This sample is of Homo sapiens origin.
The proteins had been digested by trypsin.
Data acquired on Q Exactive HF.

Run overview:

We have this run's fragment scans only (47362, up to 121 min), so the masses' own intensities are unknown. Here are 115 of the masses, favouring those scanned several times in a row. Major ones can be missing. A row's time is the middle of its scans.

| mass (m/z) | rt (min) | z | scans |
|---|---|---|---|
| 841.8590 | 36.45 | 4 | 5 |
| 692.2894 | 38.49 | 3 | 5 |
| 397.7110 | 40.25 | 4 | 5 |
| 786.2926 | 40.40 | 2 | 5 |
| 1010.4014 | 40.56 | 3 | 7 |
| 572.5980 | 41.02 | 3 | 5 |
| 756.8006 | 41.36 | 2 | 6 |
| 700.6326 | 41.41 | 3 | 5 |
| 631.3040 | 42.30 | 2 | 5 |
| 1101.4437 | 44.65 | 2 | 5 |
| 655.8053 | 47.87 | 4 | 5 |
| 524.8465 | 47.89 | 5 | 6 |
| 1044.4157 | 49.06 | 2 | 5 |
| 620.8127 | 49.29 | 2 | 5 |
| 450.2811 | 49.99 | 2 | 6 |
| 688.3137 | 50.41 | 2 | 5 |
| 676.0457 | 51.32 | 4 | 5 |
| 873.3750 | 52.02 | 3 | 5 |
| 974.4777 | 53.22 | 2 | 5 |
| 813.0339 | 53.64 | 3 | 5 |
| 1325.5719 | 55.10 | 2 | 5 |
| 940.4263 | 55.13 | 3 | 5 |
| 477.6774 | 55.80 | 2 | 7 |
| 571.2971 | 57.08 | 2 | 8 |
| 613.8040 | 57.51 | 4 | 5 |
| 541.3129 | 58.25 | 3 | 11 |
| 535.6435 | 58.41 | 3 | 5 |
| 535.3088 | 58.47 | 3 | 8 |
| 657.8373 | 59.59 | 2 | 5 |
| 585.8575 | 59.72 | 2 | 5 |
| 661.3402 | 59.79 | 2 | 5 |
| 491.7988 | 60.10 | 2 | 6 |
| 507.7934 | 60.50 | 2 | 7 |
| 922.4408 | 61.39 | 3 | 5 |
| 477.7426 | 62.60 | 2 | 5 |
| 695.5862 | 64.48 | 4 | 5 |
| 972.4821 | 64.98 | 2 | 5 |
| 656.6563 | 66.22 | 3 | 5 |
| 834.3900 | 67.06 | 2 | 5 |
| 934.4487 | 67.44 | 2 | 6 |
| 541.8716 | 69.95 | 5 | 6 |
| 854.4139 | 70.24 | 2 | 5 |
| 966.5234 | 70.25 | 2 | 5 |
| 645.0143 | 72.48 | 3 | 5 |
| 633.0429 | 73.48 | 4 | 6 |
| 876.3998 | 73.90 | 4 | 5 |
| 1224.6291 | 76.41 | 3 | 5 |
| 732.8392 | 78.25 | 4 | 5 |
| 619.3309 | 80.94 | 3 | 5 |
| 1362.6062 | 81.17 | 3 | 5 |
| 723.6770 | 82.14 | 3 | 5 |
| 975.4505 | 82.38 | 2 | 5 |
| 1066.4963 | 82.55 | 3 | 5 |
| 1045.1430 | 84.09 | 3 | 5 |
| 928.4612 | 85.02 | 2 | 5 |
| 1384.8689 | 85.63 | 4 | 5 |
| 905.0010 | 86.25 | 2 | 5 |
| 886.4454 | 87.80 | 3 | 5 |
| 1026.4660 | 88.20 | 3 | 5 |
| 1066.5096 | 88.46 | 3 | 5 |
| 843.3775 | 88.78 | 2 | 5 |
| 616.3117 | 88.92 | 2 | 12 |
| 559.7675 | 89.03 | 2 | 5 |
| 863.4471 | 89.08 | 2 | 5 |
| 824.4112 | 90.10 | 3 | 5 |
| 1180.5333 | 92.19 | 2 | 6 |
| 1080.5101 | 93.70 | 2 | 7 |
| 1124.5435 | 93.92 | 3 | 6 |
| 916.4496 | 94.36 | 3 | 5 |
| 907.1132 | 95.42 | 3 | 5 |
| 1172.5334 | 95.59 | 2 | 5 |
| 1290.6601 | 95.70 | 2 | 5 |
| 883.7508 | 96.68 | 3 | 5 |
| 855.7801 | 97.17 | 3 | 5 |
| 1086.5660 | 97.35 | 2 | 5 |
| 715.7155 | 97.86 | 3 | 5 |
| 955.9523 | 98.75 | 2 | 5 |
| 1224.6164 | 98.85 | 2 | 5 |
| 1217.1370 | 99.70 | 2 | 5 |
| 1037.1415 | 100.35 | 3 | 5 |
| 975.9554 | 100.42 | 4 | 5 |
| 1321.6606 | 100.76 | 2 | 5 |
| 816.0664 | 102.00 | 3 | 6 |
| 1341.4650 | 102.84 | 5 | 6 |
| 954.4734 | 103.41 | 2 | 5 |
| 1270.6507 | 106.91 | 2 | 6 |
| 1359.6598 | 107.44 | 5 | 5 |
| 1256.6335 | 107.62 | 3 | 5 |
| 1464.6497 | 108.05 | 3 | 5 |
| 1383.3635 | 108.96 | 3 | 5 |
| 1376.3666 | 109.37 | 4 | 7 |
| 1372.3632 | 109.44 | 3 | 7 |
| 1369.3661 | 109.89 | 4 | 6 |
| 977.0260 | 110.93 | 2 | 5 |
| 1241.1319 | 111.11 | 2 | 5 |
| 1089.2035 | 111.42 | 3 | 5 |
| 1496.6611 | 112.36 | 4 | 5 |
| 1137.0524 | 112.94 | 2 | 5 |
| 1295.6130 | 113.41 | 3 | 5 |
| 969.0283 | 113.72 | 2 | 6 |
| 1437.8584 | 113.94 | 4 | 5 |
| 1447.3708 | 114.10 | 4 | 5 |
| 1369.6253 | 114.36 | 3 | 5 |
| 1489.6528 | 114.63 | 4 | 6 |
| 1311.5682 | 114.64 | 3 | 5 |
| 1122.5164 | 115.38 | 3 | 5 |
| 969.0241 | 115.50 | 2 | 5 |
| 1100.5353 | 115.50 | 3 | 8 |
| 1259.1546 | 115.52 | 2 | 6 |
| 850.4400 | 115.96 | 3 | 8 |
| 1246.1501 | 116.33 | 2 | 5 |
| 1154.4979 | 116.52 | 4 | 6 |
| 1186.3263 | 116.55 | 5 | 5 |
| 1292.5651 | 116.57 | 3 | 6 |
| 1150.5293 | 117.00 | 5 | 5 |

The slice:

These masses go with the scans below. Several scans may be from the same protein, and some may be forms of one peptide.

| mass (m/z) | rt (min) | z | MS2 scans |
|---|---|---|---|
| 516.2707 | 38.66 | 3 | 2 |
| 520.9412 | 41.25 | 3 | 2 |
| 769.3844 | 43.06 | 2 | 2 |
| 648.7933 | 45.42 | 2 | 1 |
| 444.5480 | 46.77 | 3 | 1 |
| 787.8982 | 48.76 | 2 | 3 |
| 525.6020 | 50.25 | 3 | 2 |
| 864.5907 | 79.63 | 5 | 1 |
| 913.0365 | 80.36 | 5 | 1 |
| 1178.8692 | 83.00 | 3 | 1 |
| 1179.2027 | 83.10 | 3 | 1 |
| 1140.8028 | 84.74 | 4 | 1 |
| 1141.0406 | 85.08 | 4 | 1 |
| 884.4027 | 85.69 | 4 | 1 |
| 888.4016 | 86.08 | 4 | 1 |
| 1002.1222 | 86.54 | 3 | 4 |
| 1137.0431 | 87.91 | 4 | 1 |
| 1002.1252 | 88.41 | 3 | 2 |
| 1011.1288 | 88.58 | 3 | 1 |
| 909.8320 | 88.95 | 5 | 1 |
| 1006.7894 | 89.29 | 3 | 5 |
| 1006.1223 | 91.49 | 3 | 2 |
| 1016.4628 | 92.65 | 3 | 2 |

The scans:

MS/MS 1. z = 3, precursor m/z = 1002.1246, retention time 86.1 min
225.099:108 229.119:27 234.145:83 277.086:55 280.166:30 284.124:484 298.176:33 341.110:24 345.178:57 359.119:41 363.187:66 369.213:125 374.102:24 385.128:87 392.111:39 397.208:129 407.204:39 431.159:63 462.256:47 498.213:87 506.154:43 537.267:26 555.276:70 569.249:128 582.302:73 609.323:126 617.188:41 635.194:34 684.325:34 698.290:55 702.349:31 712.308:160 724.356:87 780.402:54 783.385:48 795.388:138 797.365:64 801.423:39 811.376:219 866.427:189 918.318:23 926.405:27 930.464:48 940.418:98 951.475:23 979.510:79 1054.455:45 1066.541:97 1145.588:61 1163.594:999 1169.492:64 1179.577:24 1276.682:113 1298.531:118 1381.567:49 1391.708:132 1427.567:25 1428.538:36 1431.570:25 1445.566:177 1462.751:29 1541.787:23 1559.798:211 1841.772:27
Peak identities: 1163.594: y11 | 284.124: internal PAD | 811.376: b7 | 1559.798: y15 | 866.427: y8 | 1445.566: b12 | 712.308: b6 | 795.388: y7 | 1391.708: y13 | 397.208: internal PADL | 569.249: b5 | 609.323: y5 | 369.213: internal PSLA | 1298.531: b11 | 1276.682: y12 | 225.099: b2 | 940.418: b8 | 1066.541: y10 | 724.356: y6 | 385.128: b3 | 498.213: b4 | 234.145: y2 | 979.510: y9 | 582.302: y11++ | 555.276: internal PSLAAD | 363.187: y3 | 1169.492: b10 | 431.159: internal M(ox)PAD | 1145.588: y11-H2O | 345.178: y3-H2O | 277.086: internal EM(ox) | 780.402: y15++ | 1381.567: b12-CH4SO | 783.385: a7 | 462.256: y4 | 1054.455: b9 | 506.154: internal NDEM(ox) | 359.119: internal END | 392.111: internal DEM(ox) | 1428.538: b12-NH3 | 298.176: internal LPS | 280.166: internal LPS-H2O | 1462.751: y14 | 229.119: internal VE | 1841.772: b16 | 1427.567: b12-H2O | 341.110: internal END-H2O | 374.102: internal DEM(ox)-H2O | 1541.787: y15-H2O
Best candidate: SHC(cam)IAE(me)VENDEM(ox)PADLPSLAADFVESK, leaning; SHC(cam)IAEVE(me)NDEM(ox)PADLPSLAADFVESK, doubtful
Protein: Albumin (ALB, P02768)

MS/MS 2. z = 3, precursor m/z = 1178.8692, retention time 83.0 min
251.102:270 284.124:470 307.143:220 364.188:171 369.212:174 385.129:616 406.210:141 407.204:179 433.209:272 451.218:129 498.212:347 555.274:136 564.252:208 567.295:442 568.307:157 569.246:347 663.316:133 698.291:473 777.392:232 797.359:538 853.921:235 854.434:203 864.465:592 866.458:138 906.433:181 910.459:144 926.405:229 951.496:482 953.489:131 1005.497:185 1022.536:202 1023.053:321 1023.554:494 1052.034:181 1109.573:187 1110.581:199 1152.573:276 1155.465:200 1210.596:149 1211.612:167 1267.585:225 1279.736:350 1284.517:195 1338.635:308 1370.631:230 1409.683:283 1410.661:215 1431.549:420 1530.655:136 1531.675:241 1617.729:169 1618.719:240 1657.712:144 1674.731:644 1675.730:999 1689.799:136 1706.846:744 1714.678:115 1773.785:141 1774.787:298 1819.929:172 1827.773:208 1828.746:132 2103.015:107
Peak identities: 385.129: b3 | 797.359: b7 | 698.291: b6 | 284.124: internal PAD | 1431.549: b12 | 498.212: b4 | 569.246: b5 | 433.209: internal ADFV | 926.405: b8 | 307.143: y2 | 1410.661: y12 | 1827.773: b16 | 1155.465: b10 | 1284.517: b11 | 369.212: internal PSLA | 406.210: y3 | 555.274: internal PSLAAD | 1689.799: y15-H2O | 1714.678: b15
Best candidate: SHC(cam)IAEVENDEM(ox)PADLPSLAADFVESK(ac)DVC(cam)K, doubtful
Protein: Albumin (ALB, P02768), if the peptide is right

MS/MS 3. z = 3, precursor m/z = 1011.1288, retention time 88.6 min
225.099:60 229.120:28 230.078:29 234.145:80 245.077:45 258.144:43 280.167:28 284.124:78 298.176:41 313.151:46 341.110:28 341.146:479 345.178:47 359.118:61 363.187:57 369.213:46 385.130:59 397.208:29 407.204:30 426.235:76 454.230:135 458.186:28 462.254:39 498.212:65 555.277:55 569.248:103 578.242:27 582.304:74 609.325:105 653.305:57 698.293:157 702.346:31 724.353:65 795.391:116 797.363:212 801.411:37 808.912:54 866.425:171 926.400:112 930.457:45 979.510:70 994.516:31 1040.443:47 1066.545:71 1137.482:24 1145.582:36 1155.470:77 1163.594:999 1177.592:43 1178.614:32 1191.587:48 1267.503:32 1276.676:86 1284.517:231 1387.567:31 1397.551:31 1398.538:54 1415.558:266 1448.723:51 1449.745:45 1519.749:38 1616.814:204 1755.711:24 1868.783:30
Peak identities: 1163.594: y11 | 341.146: internal PAD(cam) | 1415.558: b12 | 1284.517: b11 | 797.363: b7 | 1616.814: y15 | 866.425: y8 | 698.293: b6 | 454.230: internal PAD(cam)L | 795.391: y7 | 926.400: b8 | 609.325: y5 | 569.248: b5 | 1276.676: y12 | 234.145: y2 | 1155.470: b10 | 582.304: y11++ | 1066.545: y10 | 979.510: y9 | 724.353: y6 | 498.212: b4 | 359.118: internal END | 225.099: b2 | 385.130: b3 | 363.187: y3 | 555.277: internal PSLAAD | 808.912: y15++ | 1398.538: b12-NH3 | 1448.723: y13 | 345.178: y3-H2O | 1040.443: b9 | 369.213: internal PSLA | 245.077: internal DE | 298.176: internal LPS | 462.254: y4 | 1519.749: y14 | 1145.582: y11-H2O | 1267.503: b11-NH3 | 1387.567: a12 | 1397.551: b12-H2O | 1868.783: b16 | 230.078: internal ND | 458.186: internal VEND | 229.120: internal EV | 280.167: internal LPS-H2O | 341.110: internal END-H2O | 578.242: b10++ | 1755.711: b15
Best candidate: SHC(cam)IAEVENDEMPAD(cam)LPSLAADFVESK, fairly confident
Protein: Albumin (ALB, P02768)

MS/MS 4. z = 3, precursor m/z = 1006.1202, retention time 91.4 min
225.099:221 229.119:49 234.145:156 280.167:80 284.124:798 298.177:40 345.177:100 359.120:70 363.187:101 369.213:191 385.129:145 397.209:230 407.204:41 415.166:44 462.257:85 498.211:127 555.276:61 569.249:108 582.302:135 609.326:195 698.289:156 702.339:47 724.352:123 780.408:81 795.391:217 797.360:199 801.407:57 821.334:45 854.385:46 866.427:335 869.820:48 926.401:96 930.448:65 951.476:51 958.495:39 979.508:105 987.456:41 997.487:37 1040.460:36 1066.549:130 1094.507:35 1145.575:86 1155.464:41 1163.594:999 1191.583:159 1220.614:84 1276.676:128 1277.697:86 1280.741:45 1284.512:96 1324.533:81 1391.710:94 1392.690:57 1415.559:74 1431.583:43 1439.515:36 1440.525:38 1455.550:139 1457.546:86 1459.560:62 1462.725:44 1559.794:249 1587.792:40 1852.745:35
Peak identities: -
Best candidate: none found

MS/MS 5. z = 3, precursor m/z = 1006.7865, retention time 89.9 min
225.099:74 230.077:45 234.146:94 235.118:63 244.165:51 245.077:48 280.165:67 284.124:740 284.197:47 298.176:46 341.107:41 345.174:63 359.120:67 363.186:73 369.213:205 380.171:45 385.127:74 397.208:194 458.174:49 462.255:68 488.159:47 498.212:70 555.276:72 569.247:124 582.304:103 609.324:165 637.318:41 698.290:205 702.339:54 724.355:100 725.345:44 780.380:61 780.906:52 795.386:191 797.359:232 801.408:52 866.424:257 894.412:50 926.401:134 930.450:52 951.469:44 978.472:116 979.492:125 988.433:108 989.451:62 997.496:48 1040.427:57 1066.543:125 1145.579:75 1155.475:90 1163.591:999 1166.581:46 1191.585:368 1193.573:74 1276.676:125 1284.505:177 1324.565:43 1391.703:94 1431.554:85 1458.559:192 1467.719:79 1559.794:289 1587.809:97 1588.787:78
Peak identities: -
Best candidate: none found

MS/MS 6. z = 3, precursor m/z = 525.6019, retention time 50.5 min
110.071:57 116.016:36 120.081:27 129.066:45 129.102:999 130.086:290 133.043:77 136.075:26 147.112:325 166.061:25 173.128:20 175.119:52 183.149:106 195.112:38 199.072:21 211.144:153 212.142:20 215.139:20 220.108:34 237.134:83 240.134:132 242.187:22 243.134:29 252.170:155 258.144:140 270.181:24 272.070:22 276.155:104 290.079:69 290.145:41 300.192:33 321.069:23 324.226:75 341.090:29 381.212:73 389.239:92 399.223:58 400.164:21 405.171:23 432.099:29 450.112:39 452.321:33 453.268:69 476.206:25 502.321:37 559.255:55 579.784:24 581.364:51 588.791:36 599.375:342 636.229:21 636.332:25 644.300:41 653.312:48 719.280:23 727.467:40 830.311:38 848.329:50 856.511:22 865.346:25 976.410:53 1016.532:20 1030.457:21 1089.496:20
Peak identities: 129.102: y1-H2O | 599.375: y5 | 147.112: y1 | 130.086: y1-NH3 | 252.170: b2-H2O | 211.144: internal PL | 258.144: y2-H2O | 183.149: internal PL-CO | 276.155: y2 | 389.239: y3 | 133.043: immonium C(cam) | 324.226: internal PLL | 381.212: b3-H2O | 453.268: internal PLLE | 290.079: internal EC(cam) | 399.223: b3 | 559.255: b4 | 976.410: b7 | 581.364: y5-H2O | 848.329: b6 | 653.312: y10++ | 644.300: y10-H2O++ | 727.467: y6 | 450.112: internal EC(cam)C(cam) | 830.311: b6-H2O | 502.321: y4 | 588.791: y9++ | 300.192: y5++ | 452.321: internal KPLL | 243.134: internal LE | 432.099: internal EC(cam)C(cam)-H2O | 579.784: y9-H2O++ | 270.181: b2 | 719.280: b5 | 321.069: internal C(cam)C(cam) | 272.070: internal EC(cam)-H2O | 242.187: a2 | 856.511: y7 | 1016.532: y8 | 215.139: internal LE-CO
Best candidate: (fo)-LKEC(cam)C(cam)EKPLLEK, fairly confident
Protein: Albumin (ALB, P02768)

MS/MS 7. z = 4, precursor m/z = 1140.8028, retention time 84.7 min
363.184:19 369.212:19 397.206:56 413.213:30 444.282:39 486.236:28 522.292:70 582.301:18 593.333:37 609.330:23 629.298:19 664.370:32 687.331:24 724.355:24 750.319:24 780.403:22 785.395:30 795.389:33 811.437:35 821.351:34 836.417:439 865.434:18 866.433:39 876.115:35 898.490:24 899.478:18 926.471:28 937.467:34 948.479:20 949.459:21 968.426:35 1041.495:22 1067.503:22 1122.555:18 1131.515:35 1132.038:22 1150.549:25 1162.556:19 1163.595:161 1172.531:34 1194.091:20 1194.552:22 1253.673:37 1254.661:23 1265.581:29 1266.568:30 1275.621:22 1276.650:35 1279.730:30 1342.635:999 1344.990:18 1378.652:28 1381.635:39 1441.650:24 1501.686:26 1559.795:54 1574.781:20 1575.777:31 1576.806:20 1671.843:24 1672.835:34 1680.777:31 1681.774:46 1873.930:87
Peak identities: 1163.595: y11 | 1559.795: y15 | 866.433: y8 | 968.426: y26+++ | 795.389: y7 | 1680.777: y30++ | 724.355: y6 | 609.330: y5 | 1194.552: b30+++ | 780.403: y15++ | 363.184: y3 | 582.301: y11++
Best candidate: LK(me3)EC(cam)C(cam)EKPLLEKSHC(cam)IAEVENDEM(ox)PADLPSLAADFVESK, doubtful; LKEC(cam)C(cam)EK(me3)PLLEKSHC(cam)IAEVENDEM(ox)PADLPSLAADFVESK, doubtful; LKEC(cam)C(cam)EKPLLEK(me3)SHC(cam)IAEVENDEM(ox)PADLPSLAADFVESK, doubtful
Protein: Albumin (ALB, P02768), if the peptide is right

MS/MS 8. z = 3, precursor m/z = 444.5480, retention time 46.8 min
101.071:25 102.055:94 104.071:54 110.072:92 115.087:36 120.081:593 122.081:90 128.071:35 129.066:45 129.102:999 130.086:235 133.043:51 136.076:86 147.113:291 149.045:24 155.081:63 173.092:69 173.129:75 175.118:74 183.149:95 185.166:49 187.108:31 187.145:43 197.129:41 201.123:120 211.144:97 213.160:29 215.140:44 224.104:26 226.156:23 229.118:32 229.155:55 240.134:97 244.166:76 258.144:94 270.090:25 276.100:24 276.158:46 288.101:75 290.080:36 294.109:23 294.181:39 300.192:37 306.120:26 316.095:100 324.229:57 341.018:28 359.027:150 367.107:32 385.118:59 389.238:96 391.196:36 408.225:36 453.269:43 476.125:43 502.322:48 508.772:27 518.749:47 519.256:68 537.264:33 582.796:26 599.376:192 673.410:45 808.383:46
Against scan 6, this peptide measures about 243.16 Da lighter. Recurring here: that scan's y1, y2, y3, y4, y5 and y5++. Moved by the same mass: that scan's b4 to 316.095 (b2 here), b5 to 476.125 (b3 here).
Peak identities: 129.102: y1-H2O | 147.113: y1 | 130.086: y1-NH3 | 599.376: y5 | 316.095: b2 | 389.238: y3 | 258.144: y2-H2O | 102.055: immonium E | 288.101: a2 | 324.229: internal PLL | 133.043: immonium C(cam) | 502.322: y4 | 276.158: y2 | 476.125: b3 | 453.269: internal PLLE | 300.192: y5++ | 128.071: a1 | 508.772: y8++
Best candidate: (+26)-EC(cam)C(cam)EKPLLEK, fairly confident
Protein: Albumin (ALB, P02768)

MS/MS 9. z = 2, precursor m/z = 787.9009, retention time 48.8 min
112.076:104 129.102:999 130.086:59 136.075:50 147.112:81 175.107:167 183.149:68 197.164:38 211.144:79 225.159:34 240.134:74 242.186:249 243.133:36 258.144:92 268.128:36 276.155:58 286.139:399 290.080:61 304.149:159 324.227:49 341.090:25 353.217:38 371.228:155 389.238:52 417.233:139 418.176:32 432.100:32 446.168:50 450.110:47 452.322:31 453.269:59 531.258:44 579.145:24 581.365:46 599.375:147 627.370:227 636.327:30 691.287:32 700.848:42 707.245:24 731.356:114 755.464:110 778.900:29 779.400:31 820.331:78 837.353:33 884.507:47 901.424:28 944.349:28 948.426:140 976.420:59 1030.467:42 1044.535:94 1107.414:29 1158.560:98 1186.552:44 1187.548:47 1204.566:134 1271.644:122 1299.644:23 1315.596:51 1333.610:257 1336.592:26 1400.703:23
Peak identities: -
Best candidate: none found

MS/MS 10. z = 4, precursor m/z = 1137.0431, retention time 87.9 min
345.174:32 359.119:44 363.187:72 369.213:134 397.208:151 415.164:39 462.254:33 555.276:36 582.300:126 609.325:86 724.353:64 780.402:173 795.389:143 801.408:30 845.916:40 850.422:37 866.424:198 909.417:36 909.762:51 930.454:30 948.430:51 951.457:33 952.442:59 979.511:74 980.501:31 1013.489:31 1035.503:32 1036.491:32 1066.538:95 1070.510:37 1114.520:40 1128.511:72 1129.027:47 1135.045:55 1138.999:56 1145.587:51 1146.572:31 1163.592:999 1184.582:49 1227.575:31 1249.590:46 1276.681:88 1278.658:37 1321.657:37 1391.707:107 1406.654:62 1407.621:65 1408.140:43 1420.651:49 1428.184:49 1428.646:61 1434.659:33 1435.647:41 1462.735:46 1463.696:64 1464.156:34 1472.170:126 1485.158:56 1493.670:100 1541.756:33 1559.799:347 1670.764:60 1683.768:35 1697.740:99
Compared with scan 3, the neutral mass is about 1513.78 Da heavier. Shared peaks include that scan's y6, y7, y8, y9, y10, y11, y11++ and y12.
Peak identities: 1163.592: y11 | 1559.799: y15 | 866.424: y8 | 780.402: y15++ | 397.208: internal PADL | 795.389: y7 | 369.213: internal PSLA | 582.300: y11++ | 1391.707: y13 | 1493.670: b24++ | 1066.538: y10 | 1276.681: y12 | 609.325: y5 | 979.511: y9 | 363.187: y3 | 724.353: y6 | 952.442: b23+++ | 1485.158: b24-NH3++ | 1135.045: b18++ | 1145.587: y11-H2O | 948.430: b7 | 1184.582: b19++ | 1462.735: y14 | 359.119: internal END | 1435.647: y26-NH3++ | 845.916: y16++ | 415.164: internal MPAD | 1070.510: b17++ | 555.276: internal PSLAAD | 909.417: b22+++ | 462.254: y4 | 345.174: y3-H2O | 1146.572: y11-NH3
Best candidate: LKEC(cam)C(cam)EKPLLEK(carb)SHC(cam)IAEVENDEMPADLPSLAADFVESK, tentative; (carb)-LKEC(cam)C(cam)EKPLLEKSHC(cam)IAEVENDEMPADLPSLAADFVESK, doubtful
Protein: Albumin (ALB, P02768), if the peptide is right

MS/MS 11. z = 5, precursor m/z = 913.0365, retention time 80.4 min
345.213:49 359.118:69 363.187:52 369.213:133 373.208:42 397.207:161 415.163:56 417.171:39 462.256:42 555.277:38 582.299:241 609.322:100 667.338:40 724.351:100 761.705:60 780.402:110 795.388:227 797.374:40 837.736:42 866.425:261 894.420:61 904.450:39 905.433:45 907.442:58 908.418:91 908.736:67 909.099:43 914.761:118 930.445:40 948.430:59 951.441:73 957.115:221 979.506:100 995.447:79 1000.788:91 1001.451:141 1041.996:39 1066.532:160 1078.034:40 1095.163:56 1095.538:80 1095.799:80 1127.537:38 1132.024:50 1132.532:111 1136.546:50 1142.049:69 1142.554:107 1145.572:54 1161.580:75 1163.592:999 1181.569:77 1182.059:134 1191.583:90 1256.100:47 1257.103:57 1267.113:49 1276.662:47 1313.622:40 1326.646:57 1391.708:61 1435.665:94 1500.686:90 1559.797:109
Peak identities: -
Best candidate: unidentified

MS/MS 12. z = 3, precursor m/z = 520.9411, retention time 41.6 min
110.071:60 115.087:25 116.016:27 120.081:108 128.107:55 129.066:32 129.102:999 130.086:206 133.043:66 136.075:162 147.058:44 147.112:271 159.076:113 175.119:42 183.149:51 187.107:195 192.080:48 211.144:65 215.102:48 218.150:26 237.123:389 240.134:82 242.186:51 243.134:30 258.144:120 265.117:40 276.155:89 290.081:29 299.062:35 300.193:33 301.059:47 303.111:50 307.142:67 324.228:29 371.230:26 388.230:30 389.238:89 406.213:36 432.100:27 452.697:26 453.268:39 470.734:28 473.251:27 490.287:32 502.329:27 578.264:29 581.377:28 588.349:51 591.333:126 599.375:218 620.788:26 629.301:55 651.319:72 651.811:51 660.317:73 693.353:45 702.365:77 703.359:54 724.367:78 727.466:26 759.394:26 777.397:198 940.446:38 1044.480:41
Relative to scan 6, this peptide measures about 13.98 Da lighter. Recurring here: that scan's y1, y2, y3, y4, y5, y5++ and y6.
Peak identities: 129.102: y1-H2O | 147.112: y1 | 599.375: y5 | 130.086: y1-NH3 | 258.144: y2-H2O | 389.238: y3 | 276.155: y2 | 724.367: y11++ | 660.317: y10++ | 651.319: y10-H2O++ | 133.043: immonium C(cam) | 242.186: b2 | 651.811: y10-NH3++ | 453.268: internal PLLE | 300.193: y5++ | 324.228: internal PLL | 502.329: y4 | 727.466: y6 | 371.230: b3
Best candidate: LKEC(cam)C(cam)E(me)KPLLEK, leaning; LKE(me)C(cam)C(cam)EKPLLEK, doubtful
Protein: Albumin (ALB, P02768)

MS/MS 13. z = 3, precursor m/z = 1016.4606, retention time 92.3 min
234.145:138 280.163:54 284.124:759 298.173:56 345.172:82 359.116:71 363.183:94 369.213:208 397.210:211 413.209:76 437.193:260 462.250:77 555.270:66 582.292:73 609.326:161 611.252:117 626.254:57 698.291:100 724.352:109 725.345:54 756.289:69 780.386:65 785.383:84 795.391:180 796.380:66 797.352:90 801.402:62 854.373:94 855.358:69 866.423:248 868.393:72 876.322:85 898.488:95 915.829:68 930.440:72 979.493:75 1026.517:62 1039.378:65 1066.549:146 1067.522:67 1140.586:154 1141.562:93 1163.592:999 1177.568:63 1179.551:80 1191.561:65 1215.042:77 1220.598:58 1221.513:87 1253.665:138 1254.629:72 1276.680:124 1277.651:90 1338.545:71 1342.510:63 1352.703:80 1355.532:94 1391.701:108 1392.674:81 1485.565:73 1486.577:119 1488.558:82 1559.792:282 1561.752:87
Peak identities: 1163.592: y11 | 284.124: internal PAD | 1559.792: y15 | 866.423: y8 | 397.210: internal PADL | 369.213: internal PSLA | 795.391: y7 | 609.326: y5 | 1066.549: y10 | 234.145: y2 | 1276.680: y12 | 724.352: y6 | 1391.701: y13 | 698.291: b6 | 363.183: y3 | 797.352: b7 | 1488.558: b12 | 345.172: y3-H2O | 462.250: y4 | 979.493: y9 | 582.292: y11++ | 359.116: internal END | 780.386: y15++ | 298.173: internal LPS | 280.163: internal LPS-H2O
Best candidate: SHC(cam)IAEVENDE(cam)M(ox)PADLPSLAADFVESK, doubtful; SHC(cam)IAEVEND(cam)EM(ox)PADLPSLAADFVESK, doubtful; SHC(cam)IAEVE(cam)NDEM(ox)PADLPSLAADFVESK, doubtful
Protein: Albumin (ALB, P02768), if the peptide is right

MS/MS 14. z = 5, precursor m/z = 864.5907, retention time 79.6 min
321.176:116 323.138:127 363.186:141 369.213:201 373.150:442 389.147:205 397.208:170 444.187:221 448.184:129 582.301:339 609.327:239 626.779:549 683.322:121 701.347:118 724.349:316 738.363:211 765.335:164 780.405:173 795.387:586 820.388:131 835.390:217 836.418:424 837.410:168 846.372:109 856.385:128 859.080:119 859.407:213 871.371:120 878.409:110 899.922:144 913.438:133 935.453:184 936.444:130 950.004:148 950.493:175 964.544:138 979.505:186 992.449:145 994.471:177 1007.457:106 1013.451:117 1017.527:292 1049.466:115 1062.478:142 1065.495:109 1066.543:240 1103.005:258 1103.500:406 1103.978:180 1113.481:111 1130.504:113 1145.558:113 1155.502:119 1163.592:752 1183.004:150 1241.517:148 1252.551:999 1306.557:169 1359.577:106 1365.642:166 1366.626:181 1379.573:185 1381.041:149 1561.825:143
Peak identities: -
Best candidate: unidentified

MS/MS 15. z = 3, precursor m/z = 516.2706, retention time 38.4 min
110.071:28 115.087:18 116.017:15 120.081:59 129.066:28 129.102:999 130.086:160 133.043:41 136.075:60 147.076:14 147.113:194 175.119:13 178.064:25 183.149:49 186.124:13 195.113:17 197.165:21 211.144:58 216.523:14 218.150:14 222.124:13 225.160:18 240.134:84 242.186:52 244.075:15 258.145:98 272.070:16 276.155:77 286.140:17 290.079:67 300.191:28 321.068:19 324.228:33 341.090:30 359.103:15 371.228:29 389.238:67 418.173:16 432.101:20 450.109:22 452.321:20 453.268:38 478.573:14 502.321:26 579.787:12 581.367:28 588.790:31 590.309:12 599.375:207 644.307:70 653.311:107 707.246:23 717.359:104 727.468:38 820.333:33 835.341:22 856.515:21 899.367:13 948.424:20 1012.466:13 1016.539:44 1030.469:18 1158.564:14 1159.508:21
Against scan 6, this peptide measures about 27.99 Da lighter. Recurring here: that scan's y4, y5, y5++, y6, y7, y8, y9++ and y10++. Moved by the same mass: that scan's b2 to 242.186, b3 to 371.228, b6 to 820.333, b7 to 948.424.
Peak identities: 129.102: y1-H2O | 599.375: y5 | 147.113: y1 | 130.086: y1-NH3 | 653.311: y10++ | 717.359: y11++ | 258.145: y2-H2O | 276.155: y2 | 644.307: y10-H2O++ | 290.079: internal EC(cam) | 389.238: y3 | 211.144: internal PL | 242.186: b2 | 183.149: internal PL-CO | 1016.539: y8 | 133.043: immonium C(cam) | 727.468: y6 | 453.268: internal PLLE | 324.228: internal PLL | 820.333: b6 | 588.790: y9++ | 371.228: b3 | 300.191: y5++ | 581.367: y5-H2O | 502.321: y4 | 450.109: internal EC(cam)C(cam) | 856.515: y7 | 432.101: internal EC(cam)C(cam)-H2O | 948.424: b7 | 452.321: internal KPLL | 321.068: internal C(cam)C(cam) | 225.160: b2-NH3 | 418.173: internal KEC(cam) | 272.070: internal EC(cam)-H2O | 478.573: y11+++ | 1158.564: b9 | 579.787: b9++
Best candidate: LKEC(cam)C(cam)EKPLLEK, confident
Protein: Albumin (ALB, P02768)

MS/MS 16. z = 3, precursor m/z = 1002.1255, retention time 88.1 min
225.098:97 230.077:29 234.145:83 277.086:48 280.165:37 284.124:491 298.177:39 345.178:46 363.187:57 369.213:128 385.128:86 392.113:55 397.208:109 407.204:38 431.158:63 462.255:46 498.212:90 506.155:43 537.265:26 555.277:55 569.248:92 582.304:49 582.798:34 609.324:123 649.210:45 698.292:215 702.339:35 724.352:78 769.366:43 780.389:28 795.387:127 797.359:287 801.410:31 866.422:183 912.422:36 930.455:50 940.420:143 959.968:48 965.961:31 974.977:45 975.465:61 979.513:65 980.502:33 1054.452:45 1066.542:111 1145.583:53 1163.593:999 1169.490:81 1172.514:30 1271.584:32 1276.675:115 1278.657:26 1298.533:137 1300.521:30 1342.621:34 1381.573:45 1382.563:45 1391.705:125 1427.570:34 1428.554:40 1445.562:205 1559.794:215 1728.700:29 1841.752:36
Relative to scan 3, this peptide measures about 27.01 Da lighter. The peaks in common include scan 3's y6, y7, y8, y9, y10, y11, y11++ and y12. Moved by the same mass: that scan's b16 to 1841.752.
Peak identities: 1163.593: y11 | 284.124: internal PAD | 797.359: b7 | 1559.794: y15 | 698.292: b6 | 1445.562: b12 | 866.422: y8 | 940.420: b8 | 1298.533: b11 | 369.213: internal PSLA | 795.387: y7 | 1391.705: y13 | 609.324: y5 | 1276.675: y12 | 1066.542: y10 | 397.208: internal PADL | 225.098: b2 | 569.248: b5 | 498.212: b4 | 385.128: b3 | 234.145: y2 | 1169.490: b10 | 724.352: y6 | 979.513: y9 | 431.158: internal M(ox)PAD | 363.187: y3 | 555.277: internal PSLAAD | 392.113: internal DEM(ox) | 1145.583: y11-H2O | 582.304: y11++ | 277.086: internal EM(ox) | 462.255: y4 | 345.178: y3-H2O | 1381.573: b12-CH4SO | 506.155: internal NDEM(ox) | 769.366: a7 | 298.177: internal LPS | 280.165: internal LPS-H2O | 912.422: a8 | 1841.752: b16 | 230.077: internal ND
Best candidate: SHC(cam)IAEVE(me)NDEM(ox)PADLPSLAADFVESK, fairly confident
Protein: Albumin (ALB, P02768)

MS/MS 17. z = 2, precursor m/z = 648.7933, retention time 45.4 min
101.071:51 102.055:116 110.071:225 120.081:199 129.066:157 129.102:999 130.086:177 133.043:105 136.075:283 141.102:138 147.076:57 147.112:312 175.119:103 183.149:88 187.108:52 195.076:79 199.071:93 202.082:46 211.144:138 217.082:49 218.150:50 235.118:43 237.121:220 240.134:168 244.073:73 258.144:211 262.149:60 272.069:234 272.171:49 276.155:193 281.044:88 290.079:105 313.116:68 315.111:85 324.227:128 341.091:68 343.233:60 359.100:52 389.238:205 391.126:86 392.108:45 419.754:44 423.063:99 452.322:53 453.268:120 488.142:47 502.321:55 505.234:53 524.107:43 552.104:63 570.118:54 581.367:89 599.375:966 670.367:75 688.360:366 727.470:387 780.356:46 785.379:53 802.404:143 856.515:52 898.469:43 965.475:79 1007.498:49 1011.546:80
Relative to scan 8, this peptide measures about 35.05 Da lighter. Recurring here: that scan's y1, y2, y3, y4 and y5.
Peak identities: 129.102: y1-H2O | 599.375: y5 | 727.470: y6 | 147.112: y1 | 272.069: b2-H2O | 258.144: y2-H2O | 389.238: y3 | 276.155: y2 | 130.086: y1-NH3 | 324.227: internal PLL | 453.268: internal PLLE | 102.055: a1 | 133.043: immonium C(cam) | 290.079: b2 | 423.063: b3-H2O | 581.367: y5-H2O | 552.104: b4-H2O | 502.321: y4 | 570.118: b4 | 452.322: internal KPLL | 856.515: y7 | 1007.498: y8 | 419.754: y7-H2O++
Best candidate: EC(cam)C(triox)EKPLLEK, fairly confident
Protein: Albumin (ALB, P02768)

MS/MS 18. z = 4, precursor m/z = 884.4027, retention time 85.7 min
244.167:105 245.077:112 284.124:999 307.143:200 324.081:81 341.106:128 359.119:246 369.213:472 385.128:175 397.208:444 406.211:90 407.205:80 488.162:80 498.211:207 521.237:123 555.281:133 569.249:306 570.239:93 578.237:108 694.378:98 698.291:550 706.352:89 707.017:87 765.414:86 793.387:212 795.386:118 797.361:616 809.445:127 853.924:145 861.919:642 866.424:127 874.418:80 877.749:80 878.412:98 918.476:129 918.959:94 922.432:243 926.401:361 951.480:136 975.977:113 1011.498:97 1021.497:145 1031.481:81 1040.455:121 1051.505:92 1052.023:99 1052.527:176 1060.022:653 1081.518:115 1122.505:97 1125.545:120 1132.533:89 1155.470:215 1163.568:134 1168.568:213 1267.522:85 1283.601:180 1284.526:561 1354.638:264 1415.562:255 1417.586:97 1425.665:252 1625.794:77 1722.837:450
Peak identities: 284.124: internal PAD | 797.361: b7 | 1284.526: b11 | 698.291: b6 | 369.213: internal PSLA | 397.208: internal PADL | 926.401: b8 | 569.249: b5 | 1415.562: b12 | 359.119: internal END | 1155.470: b10 | 498.211: b4 | 307.143: y2 | 385.128: b3 | 341.106: internal END-H2O | 521.237: y4 | 1040.455: b9 | 578.237: b10++ | 918.959: y16++ | 1051.505: y19-H2O++ | 406.211: y3 | 488.162: internal ENDE
Best candidate: SHC(cam)IAEVENDEMPADLPSLAADFVESK(cm)DVC(cam)K, doubtful
Protein: Albumin (ALB, P02768), if the peptide is right

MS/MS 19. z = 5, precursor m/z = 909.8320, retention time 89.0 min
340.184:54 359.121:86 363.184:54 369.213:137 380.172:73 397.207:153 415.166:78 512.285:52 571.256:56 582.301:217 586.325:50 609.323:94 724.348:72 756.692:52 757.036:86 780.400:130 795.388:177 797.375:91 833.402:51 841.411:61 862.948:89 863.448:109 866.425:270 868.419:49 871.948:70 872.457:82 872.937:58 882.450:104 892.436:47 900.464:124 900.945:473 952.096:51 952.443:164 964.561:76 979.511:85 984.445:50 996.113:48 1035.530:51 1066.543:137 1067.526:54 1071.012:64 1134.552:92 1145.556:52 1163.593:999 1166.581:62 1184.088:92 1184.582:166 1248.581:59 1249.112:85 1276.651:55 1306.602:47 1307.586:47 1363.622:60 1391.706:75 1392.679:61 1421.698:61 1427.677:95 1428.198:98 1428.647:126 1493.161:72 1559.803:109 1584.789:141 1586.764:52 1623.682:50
Peak identities: 1163.593: y11 | 866.425: y8 | 582.301: y11++ | 795.388: y7 | 1184.582: b19++ | 952.443: b23+++ | 397.207: b3-NH3 | 369.213: internal PSLA | 1066.543: y10 | 780.400: y15++ | 1559.803: y15 | 609.323: y5 | 359.121: internal END | 757.036: b18+++ | 979.511: y9 | 1249.112: b20++ | 415.166: internal MPAD | 1391.706: y13 | 724.348: y6 | 1363.622: b22++ | 363.184: y3 | 996.113: b24+++
Best candidate: (carb)-LKEC(cam)C(cam)EKPLLEKSHC(cam)IAEVENDEMPADLPSLAADFVESK, doubtful; LK(carb)EC(cam)C(cam)EKPLLEKSHC(cam)IAEVENDEMPADLPSLAADFVESK, doubtful
Protein: Albumin (ALB, P02768), if the peptide is right

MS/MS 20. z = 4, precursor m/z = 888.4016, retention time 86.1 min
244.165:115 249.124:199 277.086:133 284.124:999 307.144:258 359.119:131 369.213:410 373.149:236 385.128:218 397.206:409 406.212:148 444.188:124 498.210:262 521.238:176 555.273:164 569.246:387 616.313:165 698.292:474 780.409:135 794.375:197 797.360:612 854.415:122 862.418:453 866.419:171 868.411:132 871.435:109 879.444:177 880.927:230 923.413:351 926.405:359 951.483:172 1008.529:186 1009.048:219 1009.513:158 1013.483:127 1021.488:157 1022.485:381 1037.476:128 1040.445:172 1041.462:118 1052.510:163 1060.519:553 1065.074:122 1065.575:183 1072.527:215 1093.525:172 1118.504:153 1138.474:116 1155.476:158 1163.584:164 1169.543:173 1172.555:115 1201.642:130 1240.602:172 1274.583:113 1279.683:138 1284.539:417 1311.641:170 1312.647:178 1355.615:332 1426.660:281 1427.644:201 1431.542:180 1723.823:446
Compared with scan 3, the neutral mass is about 519.21 Da heavier. Recurring here: scan 3's b3, b4, b5, b6, b7, b8, b9 and b10.
Peak identities: 284.124: internal PAD | 797.360: b7 | 1060.519: y19++ | 698.292: b6 | 862.418: y15++ | 1723.823: y15 | 369.213: internal PSLA | 397.206: internal PADL | 569.246: b5 | 1022.485: y8 | 926.405: b8 | 923.413: y7 | 1355.615: y11 | 1426.660: y12 | 498.210: b4 | 307.144: y2 | 385.128: b3 | 794.375: y6 | 1431.542: b12 | 521.238: y4 | 1169.543: y9 | 1040.445: b9 | 555.273: internal PSLAAD | 1155.476: b10 | 406.212: y3 | 277.086: internal EM(ox) | 359.119: internal END
Best candidate: SHC(cam)IAEVENDEM(ox)PADLPSLAADFVESK(cm)DVC(cam)K, leaning
Protein: Albumin (ALB, P02768), if the peptide is right

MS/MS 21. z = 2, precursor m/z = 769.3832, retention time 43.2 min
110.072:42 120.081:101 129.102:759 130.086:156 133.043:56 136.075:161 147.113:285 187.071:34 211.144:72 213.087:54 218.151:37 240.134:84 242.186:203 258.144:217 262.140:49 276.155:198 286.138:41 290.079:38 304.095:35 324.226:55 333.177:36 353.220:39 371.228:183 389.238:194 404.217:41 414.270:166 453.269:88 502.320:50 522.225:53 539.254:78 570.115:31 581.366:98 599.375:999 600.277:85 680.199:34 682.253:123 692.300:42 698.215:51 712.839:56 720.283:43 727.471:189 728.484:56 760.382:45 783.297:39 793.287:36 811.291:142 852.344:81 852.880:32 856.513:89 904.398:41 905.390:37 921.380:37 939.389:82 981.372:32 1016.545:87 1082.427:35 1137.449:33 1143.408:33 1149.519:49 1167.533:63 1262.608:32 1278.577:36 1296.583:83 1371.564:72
Compared with scan 15, this peptide measures about 9.04 Da lighter. The peaks in common include that scan's y1, y2, y3, y4, y5, y6, y7 and y8. Shifted by that mass, divided by the ion's charge: scan 15's b6 to 811.291, b7 to 939.389, b9 to 1149.519, y11++ to 712.839.
Peak identities: 599.375: y5 | 129.102: y1-H2O | 147.113: y1 | 258.144: y2-H2O | 242.186: b2 | 276.155: y2 | 389.238: y3 | 727.471: y6 | 371.228: b3 | 130.086: y1-NH3 | 811.291: b6 | 682.253: b5 | 581.366: y5-H2O | 856.513: y7 | 453.269: internal PLLE | 1016.545: y8 | 1296.583: y10 | 939.389: b7 | 211.144: internal PL | 1167.533: y9 | 712.839: y11++ | 133.043: immonium C(cam) | 324.226: internal PLL | 522.225: b4 | 502.320: y4 | 1149.519: b9 | 760.382: p-H2O++ | 353.220: b3-H2O | 783.297: a6 | 290.079: internal C(cam)E | 921.380: b7-H2O | 793.287: b6-H2O | 1278.577: y10-H2O | 1262.608: b10 | 570.115: internal EC(triox)C(cam)E
Best candidate: LKEC(triox)C(cam)EKPLLEK, fairly confident
Protein: Albumin (ALB, P02768)

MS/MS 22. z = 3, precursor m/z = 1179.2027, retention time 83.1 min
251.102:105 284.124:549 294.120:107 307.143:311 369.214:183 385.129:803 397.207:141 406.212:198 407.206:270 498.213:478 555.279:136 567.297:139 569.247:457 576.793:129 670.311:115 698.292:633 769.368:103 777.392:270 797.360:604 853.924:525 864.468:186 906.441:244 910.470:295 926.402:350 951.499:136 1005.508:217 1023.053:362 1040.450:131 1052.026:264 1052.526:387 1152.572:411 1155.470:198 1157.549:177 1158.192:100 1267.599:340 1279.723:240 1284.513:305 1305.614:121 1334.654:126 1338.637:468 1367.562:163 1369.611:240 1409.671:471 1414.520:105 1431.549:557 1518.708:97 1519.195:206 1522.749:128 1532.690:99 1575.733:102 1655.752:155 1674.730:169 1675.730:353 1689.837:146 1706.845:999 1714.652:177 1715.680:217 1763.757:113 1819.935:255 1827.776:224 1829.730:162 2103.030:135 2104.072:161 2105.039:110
Peak identities: 385.129: b3 | 698.292: b6 | 797.360: b7 | 1431.549: b12 | 284.124: internal PAD | 498.213: b4 | 569.247: b5 | 926.402: b8 | 307.143: y2 | 1284.513: b11 | 406.212: y3 | 1155.470: b10 | 369.214: internal PSLA | 1714.652: b15 | 397.207: internal PADL | 555.279: internal PSLAAD | 1040.450: b9 | 1763.757: b16-CH4SO | 2105.039: y19 | 1414.520: b12-NH3 | 769.368: a7
Best candidate: SHC(cam)IAEVENDEM(ox)PADLPSLAADFVESK(carb)DVC(cam)K, doubtful
Protein: Albumin (ALB, P02768), if the peptide is right

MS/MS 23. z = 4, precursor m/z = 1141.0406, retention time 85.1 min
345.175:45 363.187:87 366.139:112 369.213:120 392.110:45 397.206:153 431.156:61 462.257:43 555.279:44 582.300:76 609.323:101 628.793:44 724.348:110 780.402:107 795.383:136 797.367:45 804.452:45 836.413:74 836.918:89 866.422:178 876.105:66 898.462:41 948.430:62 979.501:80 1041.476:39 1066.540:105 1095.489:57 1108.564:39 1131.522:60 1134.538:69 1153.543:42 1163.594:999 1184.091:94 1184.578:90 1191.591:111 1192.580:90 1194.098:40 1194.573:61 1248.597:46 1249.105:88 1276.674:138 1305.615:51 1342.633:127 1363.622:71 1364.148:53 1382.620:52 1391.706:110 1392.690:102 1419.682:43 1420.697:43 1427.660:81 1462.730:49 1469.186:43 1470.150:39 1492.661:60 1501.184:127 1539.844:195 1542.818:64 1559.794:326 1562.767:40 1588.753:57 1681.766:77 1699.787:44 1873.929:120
Peak identities: -
Best candidate: not identified

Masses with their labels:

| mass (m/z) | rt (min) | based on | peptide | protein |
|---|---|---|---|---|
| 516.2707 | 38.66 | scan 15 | LKEC(cam)C(cam)EKPLLEK | ALB |
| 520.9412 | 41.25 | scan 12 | LKEC(cam)C(cam)E(me)KPLLEK (site uncertain) | ALB |
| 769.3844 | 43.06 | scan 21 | LKEC(triox)C(cam)EKPLLEK | ALB |
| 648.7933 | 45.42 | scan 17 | EC(cam)C(triox)EKPLLEK | ALB |
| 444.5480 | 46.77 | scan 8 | (+26)-EC(cam)C(cam)EKPLLEK | ALB |
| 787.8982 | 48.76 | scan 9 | no label | - |
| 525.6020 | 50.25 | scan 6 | (fo)-LKEC(cam)C(cam)EKPLLEK | ALB |
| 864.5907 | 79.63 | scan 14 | no label | - |
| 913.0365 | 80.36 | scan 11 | no label | - |
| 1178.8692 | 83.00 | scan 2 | SHC(cam)IAEVENDEM(ox)PADLPSLAADFVESK(ac)DVC(cam)K (only a guess) | ALB, if the peptide is right |
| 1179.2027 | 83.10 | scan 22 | SHC(cam)IAEVENDEM(ox)PADLPSLAADFVESK(carb)DVC(cam)K (only a guess) | ALB, if the peptide is right |
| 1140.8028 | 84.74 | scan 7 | LK(me3)EC(cam)C(cam)EKPLLEKSHC(cam)IAEVENDEM(ox)PADLPSLAADFVESK (only a guess) | ALB, if the peptide is right |
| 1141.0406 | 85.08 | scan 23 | no label | - |
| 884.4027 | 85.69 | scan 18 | SHC(cam)IAEVENDEMPADLPSLAADFVESK(cm)DVC(cam)K (only a guess) | ALB, if the peptide is right |
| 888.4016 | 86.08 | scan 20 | SHC(cam)IAEVENDEM(ox)PADLPSLAADFVESK(cm)DVC(cam)K (uncertain) | ALB, if the peptide is right |
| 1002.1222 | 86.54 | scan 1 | SHC(cam)IAE(me)VENDEM(ox)PADLPSLAADFVESK (site uncertain) | ALB |
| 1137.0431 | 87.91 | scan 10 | LKEC(cam)C(cam)EKPLLEK(carb)SHC(cam)IAEVENDEMPADLPSLAADFVESK (uncertain) | ALB, if the peptide is right |
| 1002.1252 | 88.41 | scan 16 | SHC(cam)IAEVE(me)NDEM(ox)PADLPSLAADFVESK | ALB |
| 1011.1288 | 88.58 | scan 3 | SHC(cam)IAEVENDEMPAD(cam)LPSLAADFVESK | ALB |
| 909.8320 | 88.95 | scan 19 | (carb)-LKEC(cam)C(cam)EKPLLEKSHC(cam)IAEVENDEMPADLPSLAADFVESK (only a guess) | ALB, if the peptide is right |
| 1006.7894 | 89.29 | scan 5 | no label | - |
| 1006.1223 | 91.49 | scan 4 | no label | - |
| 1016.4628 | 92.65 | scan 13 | SHC(cam)IAEVENDE(cam)M(ox)PADLPSLAADFVESK (only a guess) | ALB, if the peptide is right |

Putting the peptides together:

- Scans 1, 3, 6, 8, 12, 15, 16, 17 and 21: 3 peptides of Albumin (ALB, P02768). These scans cover residues 299-337 of its 609 residues. Scans 2, 7, 10, 13, 18, 19, 20 and 22 may belong here too.